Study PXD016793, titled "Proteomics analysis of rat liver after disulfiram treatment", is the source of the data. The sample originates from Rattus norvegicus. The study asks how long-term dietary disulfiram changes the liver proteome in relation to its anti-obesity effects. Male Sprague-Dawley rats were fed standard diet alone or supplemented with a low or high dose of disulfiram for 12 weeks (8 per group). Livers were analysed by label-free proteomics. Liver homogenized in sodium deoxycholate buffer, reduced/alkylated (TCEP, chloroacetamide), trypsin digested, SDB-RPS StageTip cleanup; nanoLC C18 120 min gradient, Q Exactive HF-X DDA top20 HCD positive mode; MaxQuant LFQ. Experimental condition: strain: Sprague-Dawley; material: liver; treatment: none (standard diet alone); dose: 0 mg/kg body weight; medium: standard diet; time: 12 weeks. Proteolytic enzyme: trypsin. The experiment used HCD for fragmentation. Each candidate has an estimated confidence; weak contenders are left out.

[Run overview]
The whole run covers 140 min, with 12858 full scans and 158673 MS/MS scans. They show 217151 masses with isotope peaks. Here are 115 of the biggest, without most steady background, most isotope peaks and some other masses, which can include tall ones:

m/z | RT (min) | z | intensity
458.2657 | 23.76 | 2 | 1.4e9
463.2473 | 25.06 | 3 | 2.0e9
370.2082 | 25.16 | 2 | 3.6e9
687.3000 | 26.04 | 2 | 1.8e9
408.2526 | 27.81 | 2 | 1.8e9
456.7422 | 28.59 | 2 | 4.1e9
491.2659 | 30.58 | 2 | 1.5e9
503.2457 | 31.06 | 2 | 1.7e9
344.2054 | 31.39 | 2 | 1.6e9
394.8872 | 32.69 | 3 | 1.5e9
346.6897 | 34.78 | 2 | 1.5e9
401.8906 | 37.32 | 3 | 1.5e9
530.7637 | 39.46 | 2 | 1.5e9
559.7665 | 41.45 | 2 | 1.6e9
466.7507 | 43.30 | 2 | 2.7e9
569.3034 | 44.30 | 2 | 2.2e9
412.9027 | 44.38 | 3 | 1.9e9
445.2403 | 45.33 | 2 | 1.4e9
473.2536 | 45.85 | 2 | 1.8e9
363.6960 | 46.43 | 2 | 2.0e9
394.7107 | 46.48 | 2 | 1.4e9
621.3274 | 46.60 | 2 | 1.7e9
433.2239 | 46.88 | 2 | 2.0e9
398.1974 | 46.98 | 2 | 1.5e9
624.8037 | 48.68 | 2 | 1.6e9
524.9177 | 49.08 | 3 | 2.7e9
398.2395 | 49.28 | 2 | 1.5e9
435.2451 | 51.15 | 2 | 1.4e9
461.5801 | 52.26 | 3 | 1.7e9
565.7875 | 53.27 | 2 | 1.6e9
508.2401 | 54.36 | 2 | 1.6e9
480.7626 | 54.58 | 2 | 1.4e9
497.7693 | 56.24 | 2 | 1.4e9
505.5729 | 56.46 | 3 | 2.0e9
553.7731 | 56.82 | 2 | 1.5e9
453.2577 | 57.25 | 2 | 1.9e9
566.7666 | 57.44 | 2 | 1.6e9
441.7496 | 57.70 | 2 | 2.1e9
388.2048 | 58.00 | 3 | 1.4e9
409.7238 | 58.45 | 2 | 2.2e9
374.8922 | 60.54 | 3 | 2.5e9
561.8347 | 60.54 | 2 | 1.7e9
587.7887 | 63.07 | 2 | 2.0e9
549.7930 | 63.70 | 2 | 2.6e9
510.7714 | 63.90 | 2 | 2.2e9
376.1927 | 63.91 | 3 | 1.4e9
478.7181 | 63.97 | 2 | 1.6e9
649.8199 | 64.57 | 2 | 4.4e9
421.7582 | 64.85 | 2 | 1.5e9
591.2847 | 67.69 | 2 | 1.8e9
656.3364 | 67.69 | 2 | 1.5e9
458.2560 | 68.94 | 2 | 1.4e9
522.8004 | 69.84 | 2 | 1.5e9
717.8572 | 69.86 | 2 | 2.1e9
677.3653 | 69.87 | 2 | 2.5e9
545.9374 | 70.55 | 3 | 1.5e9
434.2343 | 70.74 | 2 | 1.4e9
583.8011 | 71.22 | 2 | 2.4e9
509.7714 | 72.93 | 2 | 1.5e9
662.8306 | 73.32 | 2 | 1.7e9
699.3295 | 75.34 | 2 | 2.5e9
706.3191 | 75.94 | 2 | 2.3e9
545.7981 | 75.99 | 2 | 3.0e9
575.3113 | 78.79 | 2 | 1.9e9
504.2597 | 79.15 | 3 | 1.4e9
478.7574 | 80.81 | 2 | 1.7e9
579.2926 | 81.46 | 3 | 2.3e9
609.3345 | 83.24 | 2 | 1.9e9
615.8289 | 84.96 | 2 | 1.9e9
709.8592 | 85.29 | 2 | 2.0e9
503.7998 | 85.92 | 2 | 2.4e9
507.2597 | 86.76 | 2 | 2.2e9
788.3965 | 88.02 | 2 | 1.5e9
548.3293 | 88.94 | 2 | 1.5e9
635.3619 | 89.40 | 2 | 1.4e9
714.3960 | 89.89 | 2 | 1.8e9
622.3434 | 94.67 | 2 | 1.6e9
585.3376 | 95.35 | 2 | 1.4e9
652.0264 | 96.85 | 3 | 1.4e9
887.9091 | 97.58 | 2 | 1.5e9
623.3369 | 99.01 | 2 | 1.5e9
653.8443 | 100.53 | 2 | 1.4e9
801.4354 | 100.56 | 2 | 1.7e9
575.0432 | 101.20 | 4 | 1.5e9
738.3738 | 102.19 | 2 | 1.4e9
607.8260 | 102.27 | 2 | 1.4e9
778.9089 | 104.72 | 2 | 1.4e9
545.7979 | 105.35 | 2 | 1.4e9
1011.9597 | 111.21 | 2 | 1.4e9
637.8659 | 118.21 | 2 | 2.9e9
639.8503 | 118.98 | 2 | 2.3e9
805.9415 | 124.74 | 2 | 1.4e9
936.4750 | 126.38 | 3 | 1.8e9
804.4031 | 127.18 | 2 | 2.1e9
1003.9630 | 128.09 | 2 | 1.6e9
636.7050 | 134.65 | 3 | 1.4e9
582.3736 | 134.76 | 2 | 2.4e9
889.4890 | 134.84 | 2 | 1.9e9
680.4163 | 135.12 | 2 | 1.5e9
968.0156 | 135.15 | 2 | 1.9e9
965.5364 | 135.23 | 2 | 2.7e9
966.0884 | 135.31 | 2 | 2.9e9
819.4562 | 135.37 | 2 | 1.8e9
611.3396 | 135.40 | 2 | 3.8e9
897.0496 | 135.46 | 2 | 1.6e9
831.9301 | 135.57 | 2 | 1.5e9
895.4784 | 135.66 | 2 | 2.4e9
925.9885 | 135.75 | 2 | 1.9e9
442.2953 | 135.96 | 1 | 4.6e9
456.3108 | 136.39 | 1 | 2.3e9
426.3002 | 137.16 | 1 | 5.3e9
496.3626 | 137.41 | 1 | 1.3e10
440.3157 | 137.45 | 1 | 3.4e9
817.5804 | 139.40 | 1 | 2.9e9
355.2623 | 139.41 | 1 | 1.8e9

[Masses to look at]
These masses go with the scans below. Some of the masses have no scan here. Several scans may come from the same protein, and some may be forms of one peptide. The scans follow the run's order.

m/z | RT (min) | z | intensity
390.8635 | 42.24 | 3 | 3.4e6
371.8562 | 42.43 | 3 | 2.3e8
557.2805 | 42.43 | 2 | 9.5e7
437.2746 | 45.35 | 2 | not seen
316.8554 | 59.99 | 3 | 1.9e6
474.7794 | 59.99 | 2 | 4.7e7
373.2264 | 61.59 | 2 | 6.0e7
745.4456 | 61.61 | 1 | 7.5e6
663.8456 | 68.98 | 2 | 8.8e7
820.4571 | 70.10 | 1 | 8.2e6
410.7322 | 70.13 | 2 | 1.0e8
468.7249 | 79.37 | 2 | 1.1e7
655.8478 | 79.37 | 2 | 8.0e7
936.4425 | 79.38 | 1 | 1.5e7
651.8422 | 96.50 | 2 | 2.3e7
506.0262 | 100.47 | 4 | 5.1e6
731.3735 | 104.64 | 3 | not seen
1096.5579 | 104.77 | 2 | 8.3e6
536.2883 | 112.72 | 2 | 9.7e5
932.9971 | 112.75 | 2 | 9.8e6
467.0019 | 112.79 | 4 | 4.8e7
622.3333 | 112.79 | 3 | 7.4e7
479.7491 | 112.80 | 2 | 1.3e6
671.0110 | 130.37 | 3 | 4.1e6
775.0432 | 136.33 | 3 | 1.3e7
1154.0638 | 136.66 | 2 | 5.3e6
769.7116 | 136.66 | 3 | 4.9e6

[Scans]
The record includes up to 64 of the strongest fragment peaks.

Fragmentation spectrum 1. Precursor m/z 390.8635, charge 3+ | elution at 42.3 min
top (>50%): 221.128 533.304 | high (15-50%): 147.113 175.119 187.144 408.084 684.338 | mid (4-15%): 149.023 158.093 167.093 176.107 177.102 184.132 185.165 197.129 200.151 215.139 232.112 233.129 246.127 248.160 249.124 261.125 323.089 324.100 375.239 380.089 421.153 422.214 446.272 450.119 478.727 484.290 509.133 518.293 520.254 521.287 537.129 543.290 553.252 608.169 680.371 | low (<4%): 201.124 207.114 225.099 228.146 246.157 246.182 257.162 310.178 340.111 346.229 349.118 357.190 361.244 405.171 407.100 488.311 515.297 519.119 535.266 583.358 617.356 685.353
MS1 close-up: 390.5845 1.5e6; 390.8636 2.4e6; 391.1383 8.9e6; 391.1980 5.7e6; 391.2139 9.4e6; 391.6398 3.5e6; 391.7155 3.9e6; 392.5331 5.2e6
Candidates, best first:
1. TLDEH(+57.02)TLER: 35%
Protein: Sulfotransferase 1B1 (Sult1b1, P52847), if the peptide is right
What each peak is: y1-NH3 (158.09); y1 (175.12); a2 (187.14); b2-H2O (197.13); b2 (215.14); y7^2 (478.73); y4 (518.29); y8^2 (535.27)

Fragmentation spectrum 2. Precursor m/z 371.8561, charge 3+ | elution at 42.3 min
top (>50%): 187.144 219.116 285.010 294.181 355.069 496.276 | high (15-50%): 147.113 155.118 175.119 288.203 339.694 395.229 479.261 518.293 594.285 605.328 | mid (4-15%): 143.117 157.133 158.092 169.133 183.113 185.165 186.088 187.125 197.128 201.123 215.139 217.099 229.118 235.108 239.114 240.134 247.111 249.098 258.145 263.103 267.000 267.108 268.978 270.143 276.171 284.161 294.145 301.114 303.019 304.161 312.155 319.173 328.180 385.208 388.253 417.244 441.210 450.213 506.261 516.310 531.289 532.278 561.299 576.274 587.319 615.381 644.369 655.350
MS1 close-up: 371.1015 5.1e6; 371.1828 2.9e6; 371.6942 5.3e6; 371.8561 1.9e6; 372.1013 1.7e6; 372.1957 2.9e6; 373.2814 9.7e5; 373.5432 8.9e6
Candidates, best first:
1. TLDEHTLER: 99%
Protein: Sulfotransferase 1B1 (Sult1b1, P52847)
What each peak is: y1-NH3 (158.09); y1 (175.12); a2 (187.14); b2-H2O (197.13); b2 (215.14); y2 (304.16); b3-H2O (312.16); y5-H2O^2 (319.17); y5^2 (328.18); y3 (417.24); y7-H2O^2 (441.21); y7^2 (450.21); y4 (518.29); y5 (655.35)

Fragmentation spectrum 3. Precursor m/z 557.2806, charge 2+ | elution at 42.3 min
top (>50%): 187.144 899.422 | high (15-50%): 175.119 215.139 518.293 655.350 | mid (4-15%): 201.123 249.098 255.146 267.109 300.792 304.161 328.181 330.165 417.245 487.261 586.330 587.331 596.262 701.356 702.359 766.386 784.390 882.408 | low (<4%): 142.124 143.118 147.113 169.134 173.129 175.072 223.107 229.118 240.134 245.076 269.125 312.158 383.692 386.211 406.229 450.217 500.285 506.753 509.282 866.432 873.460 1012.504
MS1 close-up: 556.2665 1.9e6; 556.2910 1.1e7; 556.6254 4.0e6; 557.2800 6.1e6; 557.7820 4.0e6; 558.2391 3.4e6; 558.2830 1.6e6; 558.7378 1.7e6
Same neutral mass as scan 2, at another charge and at about the same time. Shared peaks include scan 2's b2, y1, y2, y3, y4, y5, y5^2 and y7^2.
Candidates, best first:
1. TLDEHTLER: 99%
Protein: Sulfotransferase 1B1 (Sult1b1, P52847)
What each peak is: y1 (175.12); a2 (187.14); int. LD-CO (201.12); b2 (215.14); int. LD (229.12); int. DE (245.08); int. EH-H2O (249.10); int. EH (267.11); y2 (304.16); b3-H2O (312.16); y5^2 (328.18); b3 (330.17); y6-H2O^2 (383.69); y3 (417.25); y7^2 (450.22); y4-H2O (500.29); y8^2 (506.75); y4 (518.29); b5 (596.26); y5 (655.35); y6-H2O (766.39); y6 (784.39); y7 (899.42); y8 (1012.50)

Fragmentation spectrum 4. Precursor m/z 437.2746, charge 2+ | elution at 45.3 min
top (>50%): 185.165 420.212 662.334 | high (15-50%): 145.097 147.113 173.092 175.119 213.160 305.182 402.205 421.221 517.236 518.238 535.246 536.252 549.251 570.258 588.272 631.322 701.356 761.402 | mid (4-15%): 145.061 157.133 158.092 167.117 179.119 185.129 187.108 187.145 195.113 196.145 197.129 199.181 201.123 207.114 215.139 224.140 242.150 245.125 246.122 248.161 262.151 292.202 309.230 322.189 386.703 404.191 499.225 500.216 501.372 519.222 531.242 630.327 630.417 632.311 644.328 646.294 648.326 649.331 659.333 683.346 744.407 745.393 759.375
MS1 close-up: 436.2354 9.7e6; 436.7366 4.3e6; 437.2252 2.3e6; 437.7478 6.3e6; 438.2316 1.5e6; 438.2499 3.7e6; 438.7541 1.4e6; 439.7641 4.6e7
Candidates, best first:
1. SGVELLKK: 90%
Protein: Sulfotransferase 1B1 (Sult1b1, P52847)
What each peak is: b2 (145.06); y1 (147.11); y4 (501.37); y5 (630.42)

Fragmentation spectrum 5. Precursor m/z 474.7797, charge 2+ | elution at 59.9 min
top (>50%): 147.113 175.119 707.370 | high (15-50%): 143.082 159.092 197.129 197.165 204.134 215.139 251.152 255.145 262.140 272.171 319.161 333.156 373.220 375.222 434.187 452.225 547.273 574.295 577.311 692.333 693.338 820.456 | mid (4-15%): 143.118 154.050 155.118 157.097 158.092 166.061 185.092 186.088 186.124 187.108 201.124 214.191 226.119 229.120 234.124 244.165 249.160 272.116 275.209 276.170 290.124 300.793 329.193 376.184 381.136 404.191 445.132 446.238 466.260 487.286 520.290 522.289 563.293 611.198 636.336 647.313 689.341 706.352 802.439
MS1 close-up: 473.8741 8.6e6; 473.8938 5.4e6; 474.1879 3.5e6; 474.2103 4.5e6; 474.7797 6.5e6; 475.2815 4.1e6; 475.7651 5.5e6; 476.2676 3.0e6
Candidates, best first:
1. KIANFLDK: 99%
Protein: Sulfotransferase 1B1 (Sult1b1, P52847)
What each peak is: y1 (147.11); a2 (214.19); y2 (262.14); int. ANF (333.16); y3 (375.22); int. FLD (376.18); int. IANF (446.24); parent-NH3^2 (466.26); y4 (522.29); y5 (636.34); y6 (707.37); b7 (802.44); y7 (820.46)
Likely interfering peptide: M(+15.99)C(+57.02)HPSVDGFTPR, charge 3, m/z 473.88; its peaks: y1 (175.12); y2 (272.17); y3 (373.22); b3 (445.13); y4 (520.29); y5 (577.31); y6 (692.33)

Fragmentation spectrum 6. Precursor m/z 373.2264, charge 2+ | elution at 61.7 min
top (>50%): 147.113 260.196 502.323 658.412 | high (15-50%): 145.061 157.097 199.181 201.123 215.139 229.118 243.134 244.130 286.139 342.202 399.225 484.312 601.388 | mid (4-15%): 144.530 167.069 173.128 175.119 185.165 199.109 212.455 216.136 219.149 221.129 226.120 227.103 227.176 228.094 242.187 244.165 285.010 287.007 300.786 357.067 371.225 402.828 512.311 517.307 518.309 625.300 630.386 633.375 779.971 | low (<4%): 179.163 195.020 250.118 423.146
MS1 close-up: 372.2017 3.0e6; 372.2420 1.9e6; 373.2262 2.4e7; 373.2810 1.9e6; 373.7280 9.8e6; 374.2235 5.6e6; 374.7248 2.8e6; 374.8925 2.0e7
Compared with scan 4, the neutral mass is about 128.10 Da lighter. The peaks in common include scan 4's b2 and y1. Moved by the same mass: that scan's y5 to 502.32 (y4 here).
Candidates, best first:
1. SGVELLK: 90%
Protein: Sulfotransferase 1B1 (Sult1b1, P52847) (or a close relative)
What each peak is: b2 (145.06); y1 (147.11); int. GV (157.10); int. LL-CO (199.18); int. VE-CO (201.12); int. EL-CO (215.14); a3 (216.14); b3-H2O (226.12); int. LL (227.18); int. VE (229.12); y2-H2O (242.19); int. EL (243.13); b3 (244.13); y2 (260.20); int. GVE (286.14); int. VEL (342.20); int. GVEL (399.23); y4-H2O (484.31); y4 (502.32); y5 (601.39); y6 (658.41)

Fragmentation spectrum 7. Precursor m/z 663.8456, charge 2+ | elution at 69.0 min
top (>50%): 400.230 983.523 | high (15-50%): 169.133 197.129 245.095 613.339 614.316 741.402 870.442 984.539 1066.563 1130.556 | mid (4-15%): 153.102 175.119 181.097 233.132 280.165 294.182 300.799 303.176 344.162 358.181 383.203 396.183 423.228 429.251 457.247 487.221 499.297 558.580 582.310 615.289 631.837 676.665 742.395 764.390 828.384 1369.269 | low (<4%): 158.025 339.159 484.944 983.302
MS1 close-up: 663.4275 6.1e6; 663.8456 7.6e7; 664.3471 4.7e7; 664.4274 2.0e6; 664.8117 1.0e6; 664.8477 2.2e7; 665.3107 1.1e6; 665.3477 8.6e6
Candidates, best first:
1. VPM(+15.99)LEQNVPGAR: 99%
Protein: Sulfotransferase 1B1 (Sult1b1, P52847)
What each peak is: a2 (169.13); y1 (175.12); b2 (197.13); int. PM(+15.99) (245.10); b3-CH4SO (280.17); y3 (303.18); b3 (344.16); int. PM(+15.99)L (358.18); y4-NH3 (383.20); y4 (400.23); a4 (429.25); b4 (457.25); int. PM(+15.99)LE (487.22); y5 (499.30); y11-CH4SO^2 (582.31); y6 (613.34); y11^2 (614.32); y7 (741.40); b7-CH4SO (764.39); b7 (828.38); y8 (870.44); y9 (983.52); y10-CH4SO (1066.56); y10 (1130.56)

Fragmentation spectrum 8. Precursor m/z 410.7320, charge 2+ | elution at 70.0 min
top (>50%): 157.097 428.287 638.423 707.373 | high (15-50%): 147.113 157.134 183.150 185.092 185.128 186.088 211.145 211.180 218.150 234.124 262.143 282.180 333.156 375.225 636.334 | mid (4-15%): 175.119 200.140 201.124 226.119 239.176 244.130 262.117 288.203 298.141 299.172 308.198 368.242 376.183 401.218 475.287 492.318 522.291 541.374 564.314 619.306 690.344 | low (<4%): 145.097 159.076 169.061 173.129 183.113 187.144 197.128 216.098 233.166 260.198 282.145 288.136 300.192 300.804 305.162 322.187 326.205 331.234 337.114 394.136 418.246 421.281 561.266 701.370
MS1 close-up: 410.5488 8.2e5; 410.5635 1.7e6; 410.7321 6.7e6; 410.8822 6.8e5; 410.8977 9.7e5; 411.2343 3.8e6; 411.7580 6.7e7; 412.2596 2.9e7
Compared with scan 5, this peptide measures about 128.10 Da lighter. Shared peaks include scan 5's y1, y2, y3, y4, y5 and y6.
Candidates, best first:
1. IANFLDK: 99%
Protein: Sulfotransferase 1B1 (Sult1b1, P52847)
What each peak is: y1 (147.11); a2 (157.13); b2 (185.13); y2-H2O (244.13); y2 (262.14); b3-NH3 (282.15); b3 (299.17); int. ANF (333.16); y3 (375.23); y4 (522.29); y5-NH3 (619.31); y5 (636.33); y6-NH3 (690.34); y6 (707.37)

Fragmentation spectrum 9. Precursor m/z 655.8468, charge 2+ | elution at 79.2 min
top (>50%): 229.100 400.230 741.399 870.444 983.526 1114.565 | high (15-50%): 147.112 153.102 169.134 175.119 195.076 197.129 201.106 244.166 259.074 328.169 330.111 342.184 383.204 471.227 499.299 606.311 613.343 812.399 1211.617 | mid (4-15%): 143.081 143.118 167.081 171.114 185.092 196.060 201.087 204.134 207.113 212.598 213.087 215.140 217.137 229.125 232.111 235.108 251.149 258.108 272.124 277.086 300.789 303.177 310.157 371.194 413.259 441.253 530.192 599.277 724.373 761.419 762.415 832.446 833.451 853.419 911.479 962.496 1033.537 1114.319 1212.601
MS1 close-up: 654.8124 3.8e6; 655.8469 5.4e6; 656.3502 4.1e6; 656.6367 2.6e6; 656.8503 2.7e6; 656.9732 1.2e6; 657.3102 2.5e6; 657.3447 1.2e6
Compared with scan 7, this peptide measures about 16.00 Da lighter. The peaks in common include that scan's y1, y3, y4, y5, y6, y7, y8 and y9. Moved by the same mass, divided by the ion's charge: that scan's b3 to 328.17, b4 to 441.25, b7 to 812.40, y10 to 1114.57, y11^2 to 606.31.
Candidates, best first:
1. VPMLEQNVPGAR: 99%
Protein: Sulfotransferase 1B1 (Sult1b1, P52847)
What each peak is: a2 (169.13); y1 (175.12); b2 (197.13); int. PM-CO (201.11); int. PM (229.10); int. EQ (258.11); y3 (303.18); b3-H2O (310.16); b3 (328.17); int. PML (342.18); int. LEQ (371.19); y4-NH3 (383.20); y4 (400.23); a4 (413.26); b4 (441.25); int. PMLE (471.23); y5 (499.30); y11^2 (606.31); y6 (613.34); y7-NH3 (724.37); y7 (741.40); b7 (812.40); y8-NH3 (853.42); y8 (870.44); y9 (983.53); y10 (1114.57); y11 (1211.62)

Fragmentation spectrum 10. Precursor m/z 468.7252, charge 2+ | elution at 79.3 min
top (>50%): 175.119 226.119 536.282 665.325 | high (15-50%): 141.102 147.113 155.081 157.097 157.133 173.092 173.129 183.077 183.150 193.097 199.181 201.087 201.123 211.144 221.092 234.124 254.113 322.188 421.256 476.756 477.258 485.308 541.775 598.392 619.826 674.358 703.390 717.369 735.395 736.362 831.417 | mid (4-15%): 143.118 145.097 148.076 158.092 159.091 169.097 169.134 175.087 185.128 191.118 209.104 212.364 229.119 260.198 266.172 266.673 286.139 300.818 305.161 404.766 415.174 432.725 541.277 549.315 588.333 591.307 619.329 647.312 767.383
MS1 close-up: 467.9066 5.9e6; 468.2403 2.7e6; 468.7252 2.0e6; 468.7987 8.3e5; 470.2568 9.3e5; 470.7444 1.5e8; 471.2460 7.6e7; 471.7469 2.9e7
Candidates, best first:
1. (+42.01)-GTAEDVFR: 99%
Protein: Sulfotransferase 1B1 (Sult1b1, P52847)
What each peak is: y1-NH3 (158.09); a2 (173.09); y1 (175.12); b2-H2O (183.08); b2 (201.09); b3-H2O (254.11); y2-NH3 (305.16); y2 (322.19); y3 (421.26); y4 (536.28); y5-H2O (647.31); y5 (665.33); y6 (736.36)

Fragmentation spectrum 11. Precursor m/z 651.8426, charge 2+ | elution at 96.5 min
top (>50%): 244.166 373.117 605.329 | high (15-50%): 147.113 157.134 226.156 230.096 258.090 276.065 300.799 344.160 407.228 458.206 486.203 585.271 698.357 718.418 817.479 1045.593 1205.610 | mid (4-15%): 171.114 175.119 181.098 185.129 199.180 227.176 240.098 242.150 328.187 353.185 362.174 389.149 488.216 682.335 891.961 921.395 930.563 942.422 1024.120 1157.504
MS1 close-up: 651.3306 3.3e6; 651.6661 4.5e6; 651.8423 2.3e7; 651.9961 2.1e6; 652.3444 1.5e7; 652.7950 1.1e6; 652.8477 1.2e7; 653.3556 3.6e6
Candidates, best first:
1. PC(+57.02)DIVIPTYPK: 99%
Protein: Sulfotransferase 1B1 (Sult1b1, P52847)
What each peak is: y1 (147.11); y2-H2O (226.16); a2 (230.10); y2 (244.17); b2 (258.09); int. C(+57.02)D (276.07); int. DIV (328.19); int. PTY-H2O (344.16); int. PTY (362.17); b3 (373.12); int. C(+57.02)DI (389.15); y3 (407.23); a4 (458.21); b4 (486.20); int. C(+57.02)DIV (488.22); b5 (585.27); y5 (605.33); b6 (698.36); y6 (718.42); y7 (817.48); y8 (930.56); y9 (1045.59); y10 (1205.61)

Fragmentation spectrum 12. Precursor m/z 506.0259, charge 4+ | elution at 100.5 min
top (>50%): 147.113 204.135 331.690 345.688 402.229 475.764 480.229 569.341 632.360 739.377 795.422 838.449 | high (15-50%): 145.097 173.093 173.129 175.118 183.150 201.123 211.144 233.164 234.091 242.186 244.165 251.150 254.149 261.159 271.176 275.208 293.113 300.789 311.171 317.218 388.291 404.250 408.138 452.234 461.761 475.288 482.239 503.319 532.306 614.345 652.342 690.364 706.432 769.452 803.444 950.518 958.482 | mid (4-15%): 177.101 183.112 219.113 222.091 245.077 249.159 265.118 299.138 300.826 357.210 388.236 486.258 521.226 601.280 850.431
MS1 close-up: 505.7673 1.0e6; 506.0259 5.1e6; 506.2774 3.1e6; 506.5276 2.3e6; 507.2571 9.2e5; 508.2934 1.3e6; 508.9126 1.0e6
Candidates, best first:
1. REGHPILFLYYEDLKK: 99%
Protein: Sulfotransferase 1B1 (Sult1b1, P52847)
What each peak is: y1 (147.11); y2 (275.21); b6^2 (345.69); int. DLK (357.21); y3 (388.29); b7^2 (402.23); int. YED (408.14); a4 (452.23); b8^2 (475.76); b4 (480.23); int. EDLK (486.26); y4 (503.32); int. YEDL (521.23); b9^2 (532.31); y5-H2O (614.35); y5 (632.36); b6 (690.36); y6 (795.42); b7 (803.44); b8 (950.52); y7 (958.48)

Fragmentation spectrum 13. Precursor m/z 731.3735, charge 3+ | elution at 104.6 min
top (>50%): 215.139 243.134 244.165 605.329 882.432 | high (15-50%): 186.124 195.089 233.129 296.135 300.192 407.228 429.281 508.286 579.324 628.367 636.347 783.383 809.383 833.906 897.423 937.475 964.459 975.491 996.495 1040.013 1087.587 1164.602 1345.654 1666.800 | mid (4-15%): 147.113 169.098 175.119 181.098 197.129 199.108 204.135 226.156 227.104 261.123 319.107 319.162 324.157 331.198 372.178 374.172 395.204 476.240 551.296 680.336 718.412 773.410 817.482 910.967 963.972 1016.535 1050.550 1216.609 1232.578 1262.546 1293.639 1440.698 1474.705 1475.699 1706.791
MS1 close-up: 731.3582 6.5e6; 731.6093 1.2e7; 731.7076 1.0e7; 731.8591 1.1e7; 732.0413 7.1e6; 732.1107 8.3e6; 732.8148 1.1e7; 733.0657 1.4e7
Compared with scan 11, this peptide measures about 889.43 Da heavier. The peaks in common include scan 11's y1, y2, y3, y5, y6 and y7. Shifted by that mass: scan 11's b3 to 1262.55 (b10 here), b5 to 1474.71 (b12 here).
Candidates, best first:
1. IEEFQSRPC(+57.02)DIVIPTYPK: 99%
Protein: Sulfotransferase 1B1 (Sult1b1, P52847)
What each peak is: y1 (147.11); a2 (215.14); y2-H2O (226.16); b2 (243.13); y2 (244.17); b3 (372.18); y3 (407.23); y5 (605.33); y6 (718.41); y13^2 (773.41); y7 (817.48); b14-H2O^2 (833.91); y15^2 (910.97); y16^2 (975.49); y17^2 (1040.01); b10 (1262.55); b12 (1474.71); b12 isotope (1475.70)
Likely interfering peptide: GHTVLAGM(+15.99)NVYPPEFENIKEEYNVR, charge 4, m/z 731.36; its peaks: y1 (175.12); b2 (195.09); b3 (296.14); b4 (395.20); b5 (508.29); y4 (551.30); b6 (579.32); b7 (636.35); y5 (680.34); b8 (783.38); y6 (809.38); b9 (897.42); y7 (937.48); b10 (996.50); y9 (1164.60); y10 (1293.64); y13 (1666.80)

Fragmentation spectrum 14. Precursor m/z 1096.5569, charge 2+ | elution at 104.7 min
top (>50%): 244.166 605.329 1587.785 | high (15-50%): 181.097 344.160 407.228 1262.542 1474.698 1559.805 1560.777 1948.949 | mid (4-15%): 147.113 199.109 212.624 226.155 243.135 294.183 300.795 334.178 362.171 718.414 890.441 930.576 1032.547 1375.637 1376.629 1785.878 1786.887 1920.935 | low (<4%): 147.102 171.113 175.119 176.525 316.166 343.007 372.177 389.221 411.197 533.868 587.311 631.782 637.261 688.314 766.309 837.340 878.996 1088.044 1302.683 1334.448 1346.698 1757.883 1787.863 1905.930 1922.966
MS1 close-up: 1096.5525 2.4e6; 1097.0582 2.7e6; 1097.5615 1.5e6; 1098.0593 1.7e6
Same neutral mass as scan 13, in a different charge state and at about the same time. Recurring here: that scan's b3, b10, b12, y1, y2, y3, y5 and y6.
Candidates, best first:
1. IEEFQSRPC(+57.02)DIVIPTYPK: 99%
Protein: Sulfotransferase 1B1 (Sult1b1, P52847)
What each peak is: y1 (147.11); int. PT-CO (171.11); int. PT-H2O (181.10); int. PT (199.11); y2-H2O (226.16); b2 (243.14); y2 (244.17); int. PTY-H2O (344.16); int. PTY (362.17); b3 (372.18); y3-H2O (389.22); y3 (407.23); y5-H2O (587.31); y5 (605.33); b10^2 (631.78); b11^2 (688.31); y6 (718.41); b7 (890.44); y8 (930.58); parent-NH3^2 (1088.04); b10 (1262.54); y11 (1302.68); b11 (1375.64); b11 isotope (1376.63); b12 (1474.70); b13 (1587.79); a15 (1757.88); b15 (1785.88); b15 isotope (1786.89); b16 (1948.95)

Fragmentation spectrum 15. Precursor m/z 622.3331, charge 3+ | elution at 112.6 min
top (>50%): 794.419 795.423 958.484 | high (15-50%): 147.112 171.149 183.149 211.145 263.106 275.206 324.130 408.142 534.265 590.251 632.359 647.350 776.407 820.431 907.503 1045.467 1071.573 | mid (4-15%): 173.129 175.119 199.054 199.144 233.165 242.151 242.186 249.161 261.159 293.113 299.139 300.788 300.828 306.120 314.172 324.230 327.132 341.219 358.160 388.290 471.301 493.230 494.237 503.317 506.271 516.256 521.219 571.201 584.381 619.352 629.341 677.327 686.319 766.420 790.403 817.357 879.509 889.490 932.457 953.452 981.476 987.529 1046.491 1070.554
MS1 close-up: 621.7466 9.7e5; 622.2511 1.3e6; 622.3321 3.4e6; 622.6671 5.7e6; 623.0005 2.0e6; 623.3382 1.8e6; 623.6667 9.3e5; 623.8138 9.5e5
Relative to scan 12, the neutral mass is about 156.10 Da lighter. Shared peaks include that scan's y1, y2, y3, y4, y5, y6 and y7. Shifted by that mass: scan 12's b4 to 324.13 (b3 here), b6 to 534.27 (b5 here), b7 to 647.35 (b6 here), b8 to 794.42 (b7 here).
Candidates, best first:
1. EGHPILFLYYEDLKK: 99%
Protein: Sulfotransferase 1B1 (Sult1b1, P52847)
What each peak is: y1 (147.11); int. PI-CO (183.15); int. PI (211.15); int. LF-CO (233.17); int. LK (242.19); int. LF (261.16); y2 (275.21); int. YE (293.11); int. YY-CO (299.14); b3-H2O (306.12); b3 (324.13); int. PIL (324.23); int. YY (327.13); int. EDL (358.16); y3 (388.29); int. YED (408.14); y4 (503.32); a5 (506.27); b5-H2O (516.26); int. YEDL (521.22); b5 (534.27); int. YYED (571.20); int. PILFL (584.38); a6 (619.35); b6-H2O (629.34); y5 (632.36); b6 (647.35); a7 (766.42); b7-H2O (776.41); b7 (794.42); y6 (795.42); a8 (879.51); b8-H2O (889.49); b8 (907.50); y7 (958.48); b9 (1070.55); y8 (1071.57)

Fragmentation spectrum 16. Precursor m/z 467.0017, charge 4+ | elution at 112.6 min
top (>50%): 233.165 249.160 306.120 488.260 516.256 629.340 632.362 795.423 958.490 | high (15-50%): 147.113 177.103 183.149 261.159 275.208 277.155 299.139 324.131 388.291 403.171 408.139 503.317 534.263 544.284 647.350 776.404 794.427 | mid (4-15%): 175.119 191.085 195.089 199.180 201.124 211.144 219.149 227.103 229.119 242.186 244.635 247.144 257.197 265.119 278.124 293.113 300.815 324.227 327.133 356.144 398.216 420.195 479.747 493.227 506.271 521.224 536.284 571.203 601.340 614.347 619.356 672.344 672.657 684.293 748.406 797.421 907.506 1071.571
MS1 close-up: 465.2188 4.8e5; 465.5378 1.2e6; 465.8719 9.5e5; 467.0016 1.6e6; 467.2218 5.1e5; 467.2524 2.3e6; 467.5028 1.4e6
Same neutral mass as scan 15, at another charge and at about the same time. Recurring here: that scan's y1, y2, y3, y4, y5, y6, y7 and y8.
Candidates, best first:
1. EGHPILFLYYEDLKK: 99%
Protein: Sulfotransferase 1B1 (Sult1b1, P52847)
What each peak is: y1 (147.11); int. PI-CO (183.15); int. GH (195.09); int. DL-CO (201.12); int. PI (211.14); int. DL (229.12); int. LF-CO (233.17); int. LK (242.19); int. LY-CO (249.16); y2-H2O (257.20); int. LF (261.16); int. YE-CO (265.12); y2 (275.21); int. LY (277.16); int. YE (293.11); int. YY-CO (299.14); b3-H2O (306.12); b3 (324.13); int. PIL (324.23); int. YY (327.13); y3 (388.29); y6^2 (398.22); b4-H2O (403.17); int. YED (408.14); y7^2 (479.75); y4 (503.32); a5 (506.27); b5-H2O (516.26); int. YEDL (521.22); b5 (534.26); y8^2 (536.28); int. YYED (571.20); y5-H2O (614.35); a6 (619.36); b6-H2O (629.34); y5 (632.36); b6 (647.35); b7-H2O (776.40); b7 (794.43); y6 (795.42); b8 (907.51); y7 (958.49); y8 (1071.57)

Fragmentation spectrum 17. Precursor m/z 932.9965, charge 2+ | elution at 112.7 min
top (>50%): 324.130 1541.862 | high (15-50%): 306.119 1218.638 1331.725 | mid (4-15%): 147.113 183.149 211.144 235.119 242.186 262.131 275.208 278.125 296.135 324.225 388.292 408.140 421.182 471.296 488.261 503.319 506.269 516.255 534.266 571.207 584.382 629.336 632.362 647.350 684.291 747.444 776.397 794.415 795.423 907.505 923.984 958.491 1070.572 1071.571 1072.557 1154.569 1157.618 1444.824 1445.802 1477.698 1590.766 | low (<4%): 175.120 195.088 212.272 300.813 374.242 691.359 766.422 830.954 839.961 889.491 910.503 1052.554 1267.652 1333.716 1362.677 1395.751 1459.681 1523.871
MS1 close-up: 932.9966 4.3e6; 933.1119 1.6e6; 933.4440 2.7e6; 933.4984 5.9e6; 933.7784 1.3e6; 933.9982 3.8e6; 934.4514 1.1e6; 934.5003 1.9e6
The same neutral mass as scan 16, at another charge and at about the same time. Shared peaks include that scan's y1, y2, y3, y4, y5, y6, y7 and y8.
Candidates, best first:
1. EGHPILFLYYEDLKK: 99%
Protein: Sulfotransferase 1B1 (Sult1b1, P52847)
What each peak is: y1 (147.11); int. PI-CO (183.15); int. GH (195.09); int. PI (211.14); int. HP (235.12); int. LK (242.19); y2 (275.21); a3 (296.14); b3-H2O (306.12); b3 (324.13); int. ILF (374.24); y3 (388.29); int. YED (408.14); b4 (421.18); int. PILF (471.30); y4 (503.32); a5 (506.27); b5-H2O (516.26); b5 (534.27); int. YYED (571.21); int. PILFL (584.38); b6-H2O (629.34); y5 (632.36); b6 (647.35); int. PILFLY (747.44); a7 (766.42); b7 (794.42); y6 (795.42); y13-H2O^2 (830.95); y13^2 (839.96); b8-H2O (889.49); b8 (907.51); parent-H2O^2 (923.98); y7 (958.49); b9-H2O (1052.55); b9 (1070.57); y8 (1071.57); y9 (1218.64); y10 (1331.73); b11 (1362.68); y11 (1444.82); b12-H2O (1459.68); b12 (1477.70); y12 (1541.86); b13 (1590.77)

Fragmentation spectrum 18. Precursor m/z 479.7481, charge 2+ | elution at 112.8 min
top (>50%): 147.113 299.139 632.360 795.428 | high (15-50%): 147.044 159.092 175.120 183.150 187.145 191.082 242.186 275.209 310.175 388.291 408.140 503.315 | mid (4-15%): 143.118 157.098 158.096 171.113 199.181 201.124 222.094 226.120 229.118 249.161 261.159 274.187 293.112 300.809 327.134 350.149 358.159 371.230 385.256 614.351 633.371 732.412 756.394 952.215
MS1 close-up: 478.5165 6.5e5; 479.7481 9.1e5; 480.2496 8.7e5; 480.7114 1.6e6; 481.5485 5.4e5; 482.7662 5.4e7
Against scan 15, the neutral mass is about 906.50 Da lighter. The two peak together, so the shorter may have broken off the longer in the ion source. Recurring here: that scan's y1, y2, y3, y4, y5 and y6.
Candidates, best first:
1. YYEDLKK: 99%
Protein: Sulfotransferase 1B1 (Sult1b1, P52847)
What each peak is: y1 (147.11); int. DL-CO (201.12); int. DL (229.12); int. LK (242.19); y2 (275.21); int. YE (293.11); a2 (299.14); b2 (327.13); int. EDL (358.16); y3 (388.29); int. YED (408.14); y4 (503.32); y5-H2O (614.35); y5 (632.36); y6 (795.43)

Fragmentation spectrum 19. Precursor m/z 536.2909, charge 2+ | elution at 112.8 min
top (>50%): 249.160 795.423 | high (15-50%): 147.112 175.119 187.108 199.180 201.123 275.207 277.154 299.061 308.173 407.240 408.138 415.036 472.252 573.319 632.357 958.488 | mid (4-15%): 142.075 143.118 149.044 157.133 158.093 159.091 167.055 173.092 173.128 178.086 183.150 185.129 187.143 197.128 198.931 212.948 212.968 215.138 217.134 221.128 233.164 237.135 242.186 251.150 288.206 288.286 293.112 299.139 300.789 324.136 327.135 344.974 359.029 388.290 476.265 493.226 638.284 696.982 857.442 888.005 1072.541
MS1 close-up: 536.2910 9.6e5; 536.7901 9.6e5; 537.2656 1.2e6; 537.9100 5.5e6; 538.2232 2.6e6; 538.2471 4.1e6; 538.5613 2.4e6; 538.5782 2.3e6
Against scan 18, the neutral mass is about 113.09 Da heavier. The peaks in common include that scan's y1, y2, y3, y5 and y6.
Candidates, best first:
1. LYYEDLKK: 99%
Protein: Sulfotransferase 1B1 (Sult1b1, P52847)
What each peak is: y1 (147.11); a2 (249.16); y2 (275.21); b2 (277.15); y5-NH3^2 (308.17); y3 (388.29); int. YED (408.14); y5 (632.36); y6 (795.42); y7 (958.49)

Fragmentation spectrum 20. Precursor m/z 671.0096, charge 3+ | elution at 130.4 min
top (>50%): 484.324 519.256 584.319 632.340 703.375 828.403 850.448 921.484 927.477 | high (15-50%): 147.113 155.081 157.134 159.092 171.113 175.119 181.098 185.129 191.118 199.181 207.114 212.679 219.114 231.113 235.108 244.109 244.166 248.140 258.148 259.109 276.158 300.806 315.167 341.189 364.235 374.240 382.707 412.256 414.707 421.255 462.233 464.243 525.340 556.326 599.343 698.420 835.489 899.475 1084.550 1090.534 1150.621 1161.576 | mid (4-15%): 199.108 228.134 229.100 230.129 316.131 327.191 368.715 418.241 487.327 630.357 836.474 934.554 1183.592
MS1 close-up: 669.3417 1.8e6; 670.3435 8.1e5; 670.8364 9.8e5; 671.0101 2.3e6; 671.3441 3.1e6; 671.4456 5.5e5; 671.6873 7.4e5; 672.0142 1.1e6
Candidates, best first:
1. IIHGYPM(+15.99)VYAFALGWEK: 99%
Protein: Sulfotransferase 1B1 (Sult1b1, P52847)
What each peak is: y1 (147.11); int. AL-CO (157.13); W immonium (159.09); int. LG (171.11); int. AL (185.13); int. AF-CO (191.12); a2 (199.18); int. YA-CO (207.11); int. AF (219.11); int. YA (235.11); int. GW (244.11); y2-H2O (258.15); y2 (276.16); int. WE (316.13); b6^2 (341.19); b3 (364.24); b7^2 (414.71); b4 (421.26); y3 (462.23); b8^2 (464.24); y4 (519.26); a5 (556.33); b5 (584.32); y5 (632.34); y6 (703.38); b7 (828.40); y7 (850.45); a8 (899.48); y8 (921.48); b8 (927.48); y9 (1084.55); b9 (1090.53); b10 (1161.58)

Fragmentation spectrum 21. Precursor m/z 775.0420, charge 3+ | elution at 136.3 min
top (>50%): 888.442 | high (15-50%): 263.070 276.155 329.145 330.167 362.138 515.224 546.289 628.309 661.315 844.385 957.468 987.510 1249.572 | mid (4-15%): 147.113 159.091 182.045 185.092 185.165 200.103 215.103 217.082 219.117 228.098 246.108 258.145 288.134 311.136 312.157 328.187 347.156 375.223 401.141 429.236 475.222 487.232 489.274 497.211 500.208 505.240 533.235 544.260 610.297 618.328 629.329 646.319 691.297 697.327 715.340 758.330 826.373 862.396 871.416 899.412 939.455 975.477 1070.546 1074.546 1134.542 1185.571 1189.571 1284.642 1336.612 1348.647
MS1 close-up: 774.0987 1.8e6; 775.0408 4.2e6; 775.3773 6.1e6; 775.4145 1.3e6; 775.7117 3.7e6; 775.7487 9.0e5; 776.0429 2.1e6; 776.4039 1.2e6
Candidates, best first:
1. SGTTWLSEIVDM(+15.99)VLNDGNVEK: 99%
Protein: Sulfotransferase 1B1 (Sult1b1, P52847)
What each peak is: y1 (147.11); W immonium (159.09); int. VD (215.10); int. SE (217.08); b3-H2O (228.10); b3 (246.11); y2-H2O (258.15); int. DM(+15.99) (263.07); y2 (276.16); int. TW (288.13); int. LSE-H2O (312.16); int. IVD (328.19); b4-H2O (329.15); int. LSE (330.17); b4 (347.16); int. VDM(+15.99) (362.14); y3 (375.22); int. NDGN (401.14); int. SEIV (429.24); int. IVDM(+15.99) (475.22); a5 (505.24); b5-H2O (515.22); b5 (533.24); y5 (546.29); a6 (618.33); b6-H2O (628.31); b6 (646.32); y6 (661.32); b7-H2O (715.34); y7-NH3 (758.33); b8-H2O (844.39); b8 (862.40); y8-NH3 (871.42); y8 (888.44); b9-H2O (957.47); b9 (975.48); y9 (987.51); y10-CH4SO (1070.55); b10 (1074.55); y10 (1134.54); y11-CH4SO (1185.57); b11 (1189.57); y11 (1249.57); y12-CH4SO (1284.64); b12 (1336.61); y12 (1348.65)

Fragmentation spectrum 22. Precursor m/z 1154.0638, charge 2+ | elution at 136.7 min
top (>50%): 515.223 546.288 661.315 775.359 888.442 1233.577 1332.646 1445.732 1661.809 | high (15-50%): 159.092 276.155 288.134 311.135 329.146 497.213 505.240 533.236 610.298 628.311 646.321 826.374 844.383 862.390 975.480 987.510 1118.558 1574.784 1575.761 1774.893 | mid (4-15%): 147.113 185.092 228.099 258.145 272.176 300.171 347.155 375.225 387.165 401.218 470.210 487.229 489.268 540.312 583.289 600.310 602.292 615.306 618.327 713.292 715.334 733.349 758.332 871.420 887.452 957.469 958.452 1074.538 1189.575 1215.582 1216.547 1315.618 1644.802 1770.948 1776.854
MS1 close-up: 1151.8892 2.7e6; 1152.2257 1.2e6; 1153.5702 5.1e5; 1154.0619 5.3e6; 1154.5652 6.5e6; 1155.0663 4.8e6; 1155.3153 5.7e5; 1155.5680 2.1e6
Relative to scan 21, this peptide measures about 15.99 Da lighter. Shared peaks include scan 21's b11, y1, y2, y3, y5, y6, y8 and y9. Moved by the same mass: that scan's y10 to 1118.56, y11 to 1233.58, y12 to 1332.65.
Candidates, best first:
1. SGTTWLSEIVDMVLNDGNVEK: 99%
Protein: Sulfotransferase 1B1 (Sult1b1, P52847)
What each peak is: y1 (147.11); W immonium (159.09); b3-H2O (228.10); y2-H2O (258.15); int. WL-CO (272.18); y2 (276.16); int. TW (288.13); int. WL (300.17); b4-H2O (329.15); b4 (347.16); y3 (375.23); int. TWL (401.22); y4 (489.27); a5 (505.24); b5-H2O (515.22); b5 (533.24); y5 (546.29); a6 (618.33); b6-H2O (628.31); b6 (646.32); y6 (661.32); b7 (733.35); y7-NH3 (758.33); y7 (775.36); b8-H2O (844.38); b8 (862.39); y8-NH3 (871.42); y8 (888.44); b9-H2O (957.47); b9 (975.48); y9 (987.51); b10 (1074.54); y10 (1118.56); b11 (1189.58); y11-NH3 (1216.55); y11 (1233.58); y12-NH3 (1315.62); y12 (1332.65); y13 (1445.73); y14 (1574.78); y15 (1661.81); y16 (1774.89)

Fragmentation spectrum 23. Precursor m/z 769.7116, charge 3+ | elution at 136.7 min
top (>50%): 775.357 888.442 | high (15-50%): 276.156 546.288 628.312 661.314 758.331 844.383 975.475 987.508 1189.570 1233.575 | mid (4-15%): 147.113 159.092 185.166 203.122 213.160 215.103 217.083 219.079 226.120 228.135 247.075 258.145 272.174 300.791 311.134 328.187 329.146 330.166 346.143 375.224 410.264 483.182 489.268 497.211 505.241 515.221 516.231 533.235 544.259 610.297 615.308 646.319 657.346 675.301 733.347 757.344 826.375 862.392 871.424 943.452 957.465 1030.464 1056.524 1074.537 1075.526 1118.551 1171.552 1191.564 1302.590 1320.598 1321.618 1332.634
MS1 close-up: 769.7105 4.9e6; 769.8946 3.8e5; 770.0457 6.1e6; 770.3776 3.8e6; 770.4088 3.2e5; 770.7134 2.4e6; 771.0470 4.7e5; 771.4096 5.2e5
The same neutral mass as scan 22, in a different charge state and at about the same time. The peaks in common include that scan's y5, y6, y7, y8, y9, y10, y11 and y12.
Candidates, best first:
1. SGTTWLSEIVDMVLNDGNVEK: 99%
Protein: Sulfotransferase 1B1 (Sult1b1, P52847)
What each peak is: y1 (147.11); W immonium (159.09); int. IV-CO (185.17); int. IV (213.16); int. VD (215.10); int. SE (217.08); int. DM-CO (219.08); int. LN (228.14); int. DM (247.08); y2-H2O (258.15); y2 (276.16); int. IVD (328.19); b4-H2O (329.15); int. LSE (330.17); int. VDM (346.14); y3 (375.22); y4 (489.27); a5 (505.24); b5-H2O (515.22); b5 (533.24); y5 (546.29); b6-H2O (628.31); b6 (646.32); y6 (661.31); b7 (733.35); y7-H2O (757.34); y7-NH3 (758.33); y7 (775.36); b8-H2O (844.38); b8 (862.39); y8 (888.44); b9-H2O (957.47); b9 (975.48); y9 (987.51); b10-H2O (1056.52); b10 (1074.54); y10 (1118.55); b11-H2O (1171.55); b11 (1189.57); y11 (1233.58); b12-H2O (1302.59); y12 (1332.63)

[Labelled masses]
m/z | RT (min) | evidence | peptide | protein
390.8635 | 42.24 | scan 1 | TLDEH(+57.02)TLER (only a guess) | Sult1b1, if the peptide is right
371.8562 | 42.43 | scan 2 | TLDEHTLER | Sult1b1
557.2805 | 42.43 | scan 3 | TLDEHTLER | Sult1b1
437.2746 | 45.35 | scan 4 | SGVELLKK | Sult1b1
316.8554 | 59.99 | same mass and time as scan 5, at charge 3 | KIANFLDK | Sult1b1
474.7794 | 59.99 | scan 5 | KIANFLDK | Sult1b1
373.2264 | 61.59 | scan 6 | SGVELLK | Sult1b1 (or a close relative)
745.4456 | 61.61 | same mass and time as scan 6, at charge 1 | SGVELLK | Sult1b1 (or a close relative)
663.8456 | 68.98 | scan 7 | VPM(+15.99)LEQNVPGAR | Sult1b1
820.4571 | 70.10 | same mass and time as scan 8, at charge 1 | IANFLDK | Sult1b1
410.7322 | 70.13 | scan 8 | IANFLDK | Sult1b1
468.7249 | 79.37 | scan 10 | (+42.01)-GTAEDVFR | Sult1b1
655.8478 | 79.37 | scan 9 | VPMLEQNVPGAR | Sult1b1
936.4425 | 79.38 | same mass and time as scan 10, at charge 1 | (+42.01)-GTAEDVFR | Sult1b1
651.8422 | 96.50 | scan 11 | PC(+57.02)DIVIPTYPK | Sult1b1
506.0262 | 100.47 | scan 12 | REGHPILFLYYEDLKK | Sult1b1
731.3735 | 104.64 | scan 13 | IEEFQSRPC(+57.02)DIVIPTYPK | Sult1b1
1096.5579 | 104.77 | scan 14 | IEEFQSRPC(+57.02)DIVIPTYPK | Sult1b1
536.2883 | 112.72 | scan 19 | LYYEDLKK | Sult1b1
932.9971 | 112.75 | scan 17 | EGHPILFLYYEDLKK | Sult1b1
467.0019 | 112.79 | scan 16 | EGHPILFLYYEDLKK | Sult1b1
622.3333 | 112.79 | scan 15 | EGHPILFLYYEDLKK | Sult1b1
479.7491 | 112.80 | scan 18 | YYEDLKK | Sult1b1
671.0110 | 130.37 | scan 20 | IIHGYPM(+15.99)VYAFALGWEK | Sult1b1
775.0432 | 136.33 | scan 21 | SGTTWLSEIVDM(+15.99)VLNDGNVEK | Sult1b1
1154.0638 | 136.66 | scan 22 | SGTTWLSEIVDMVLNDGNVEK | Sult1b1
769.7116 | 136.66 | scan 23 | SGTTWLSEIVDMVLNDGNVEK | Sult1b1

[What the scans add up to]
- Scans 2, 3, 4, 5, 6, 7, 8, 9, 10, 11, 12, 13, 14, 15, 16, 17, 18, 19, 20, 21, 22 and 23: 15 peptides of Sulfotransferase 1B1 (Sult1b1, P52847). These scans cover residues 2-9, 14-69, 79-90, 92-99, 184-199 and 207-223 of its 299 residues. 1 of the peptides could also come from a close relative. Scan 1 may belong here too.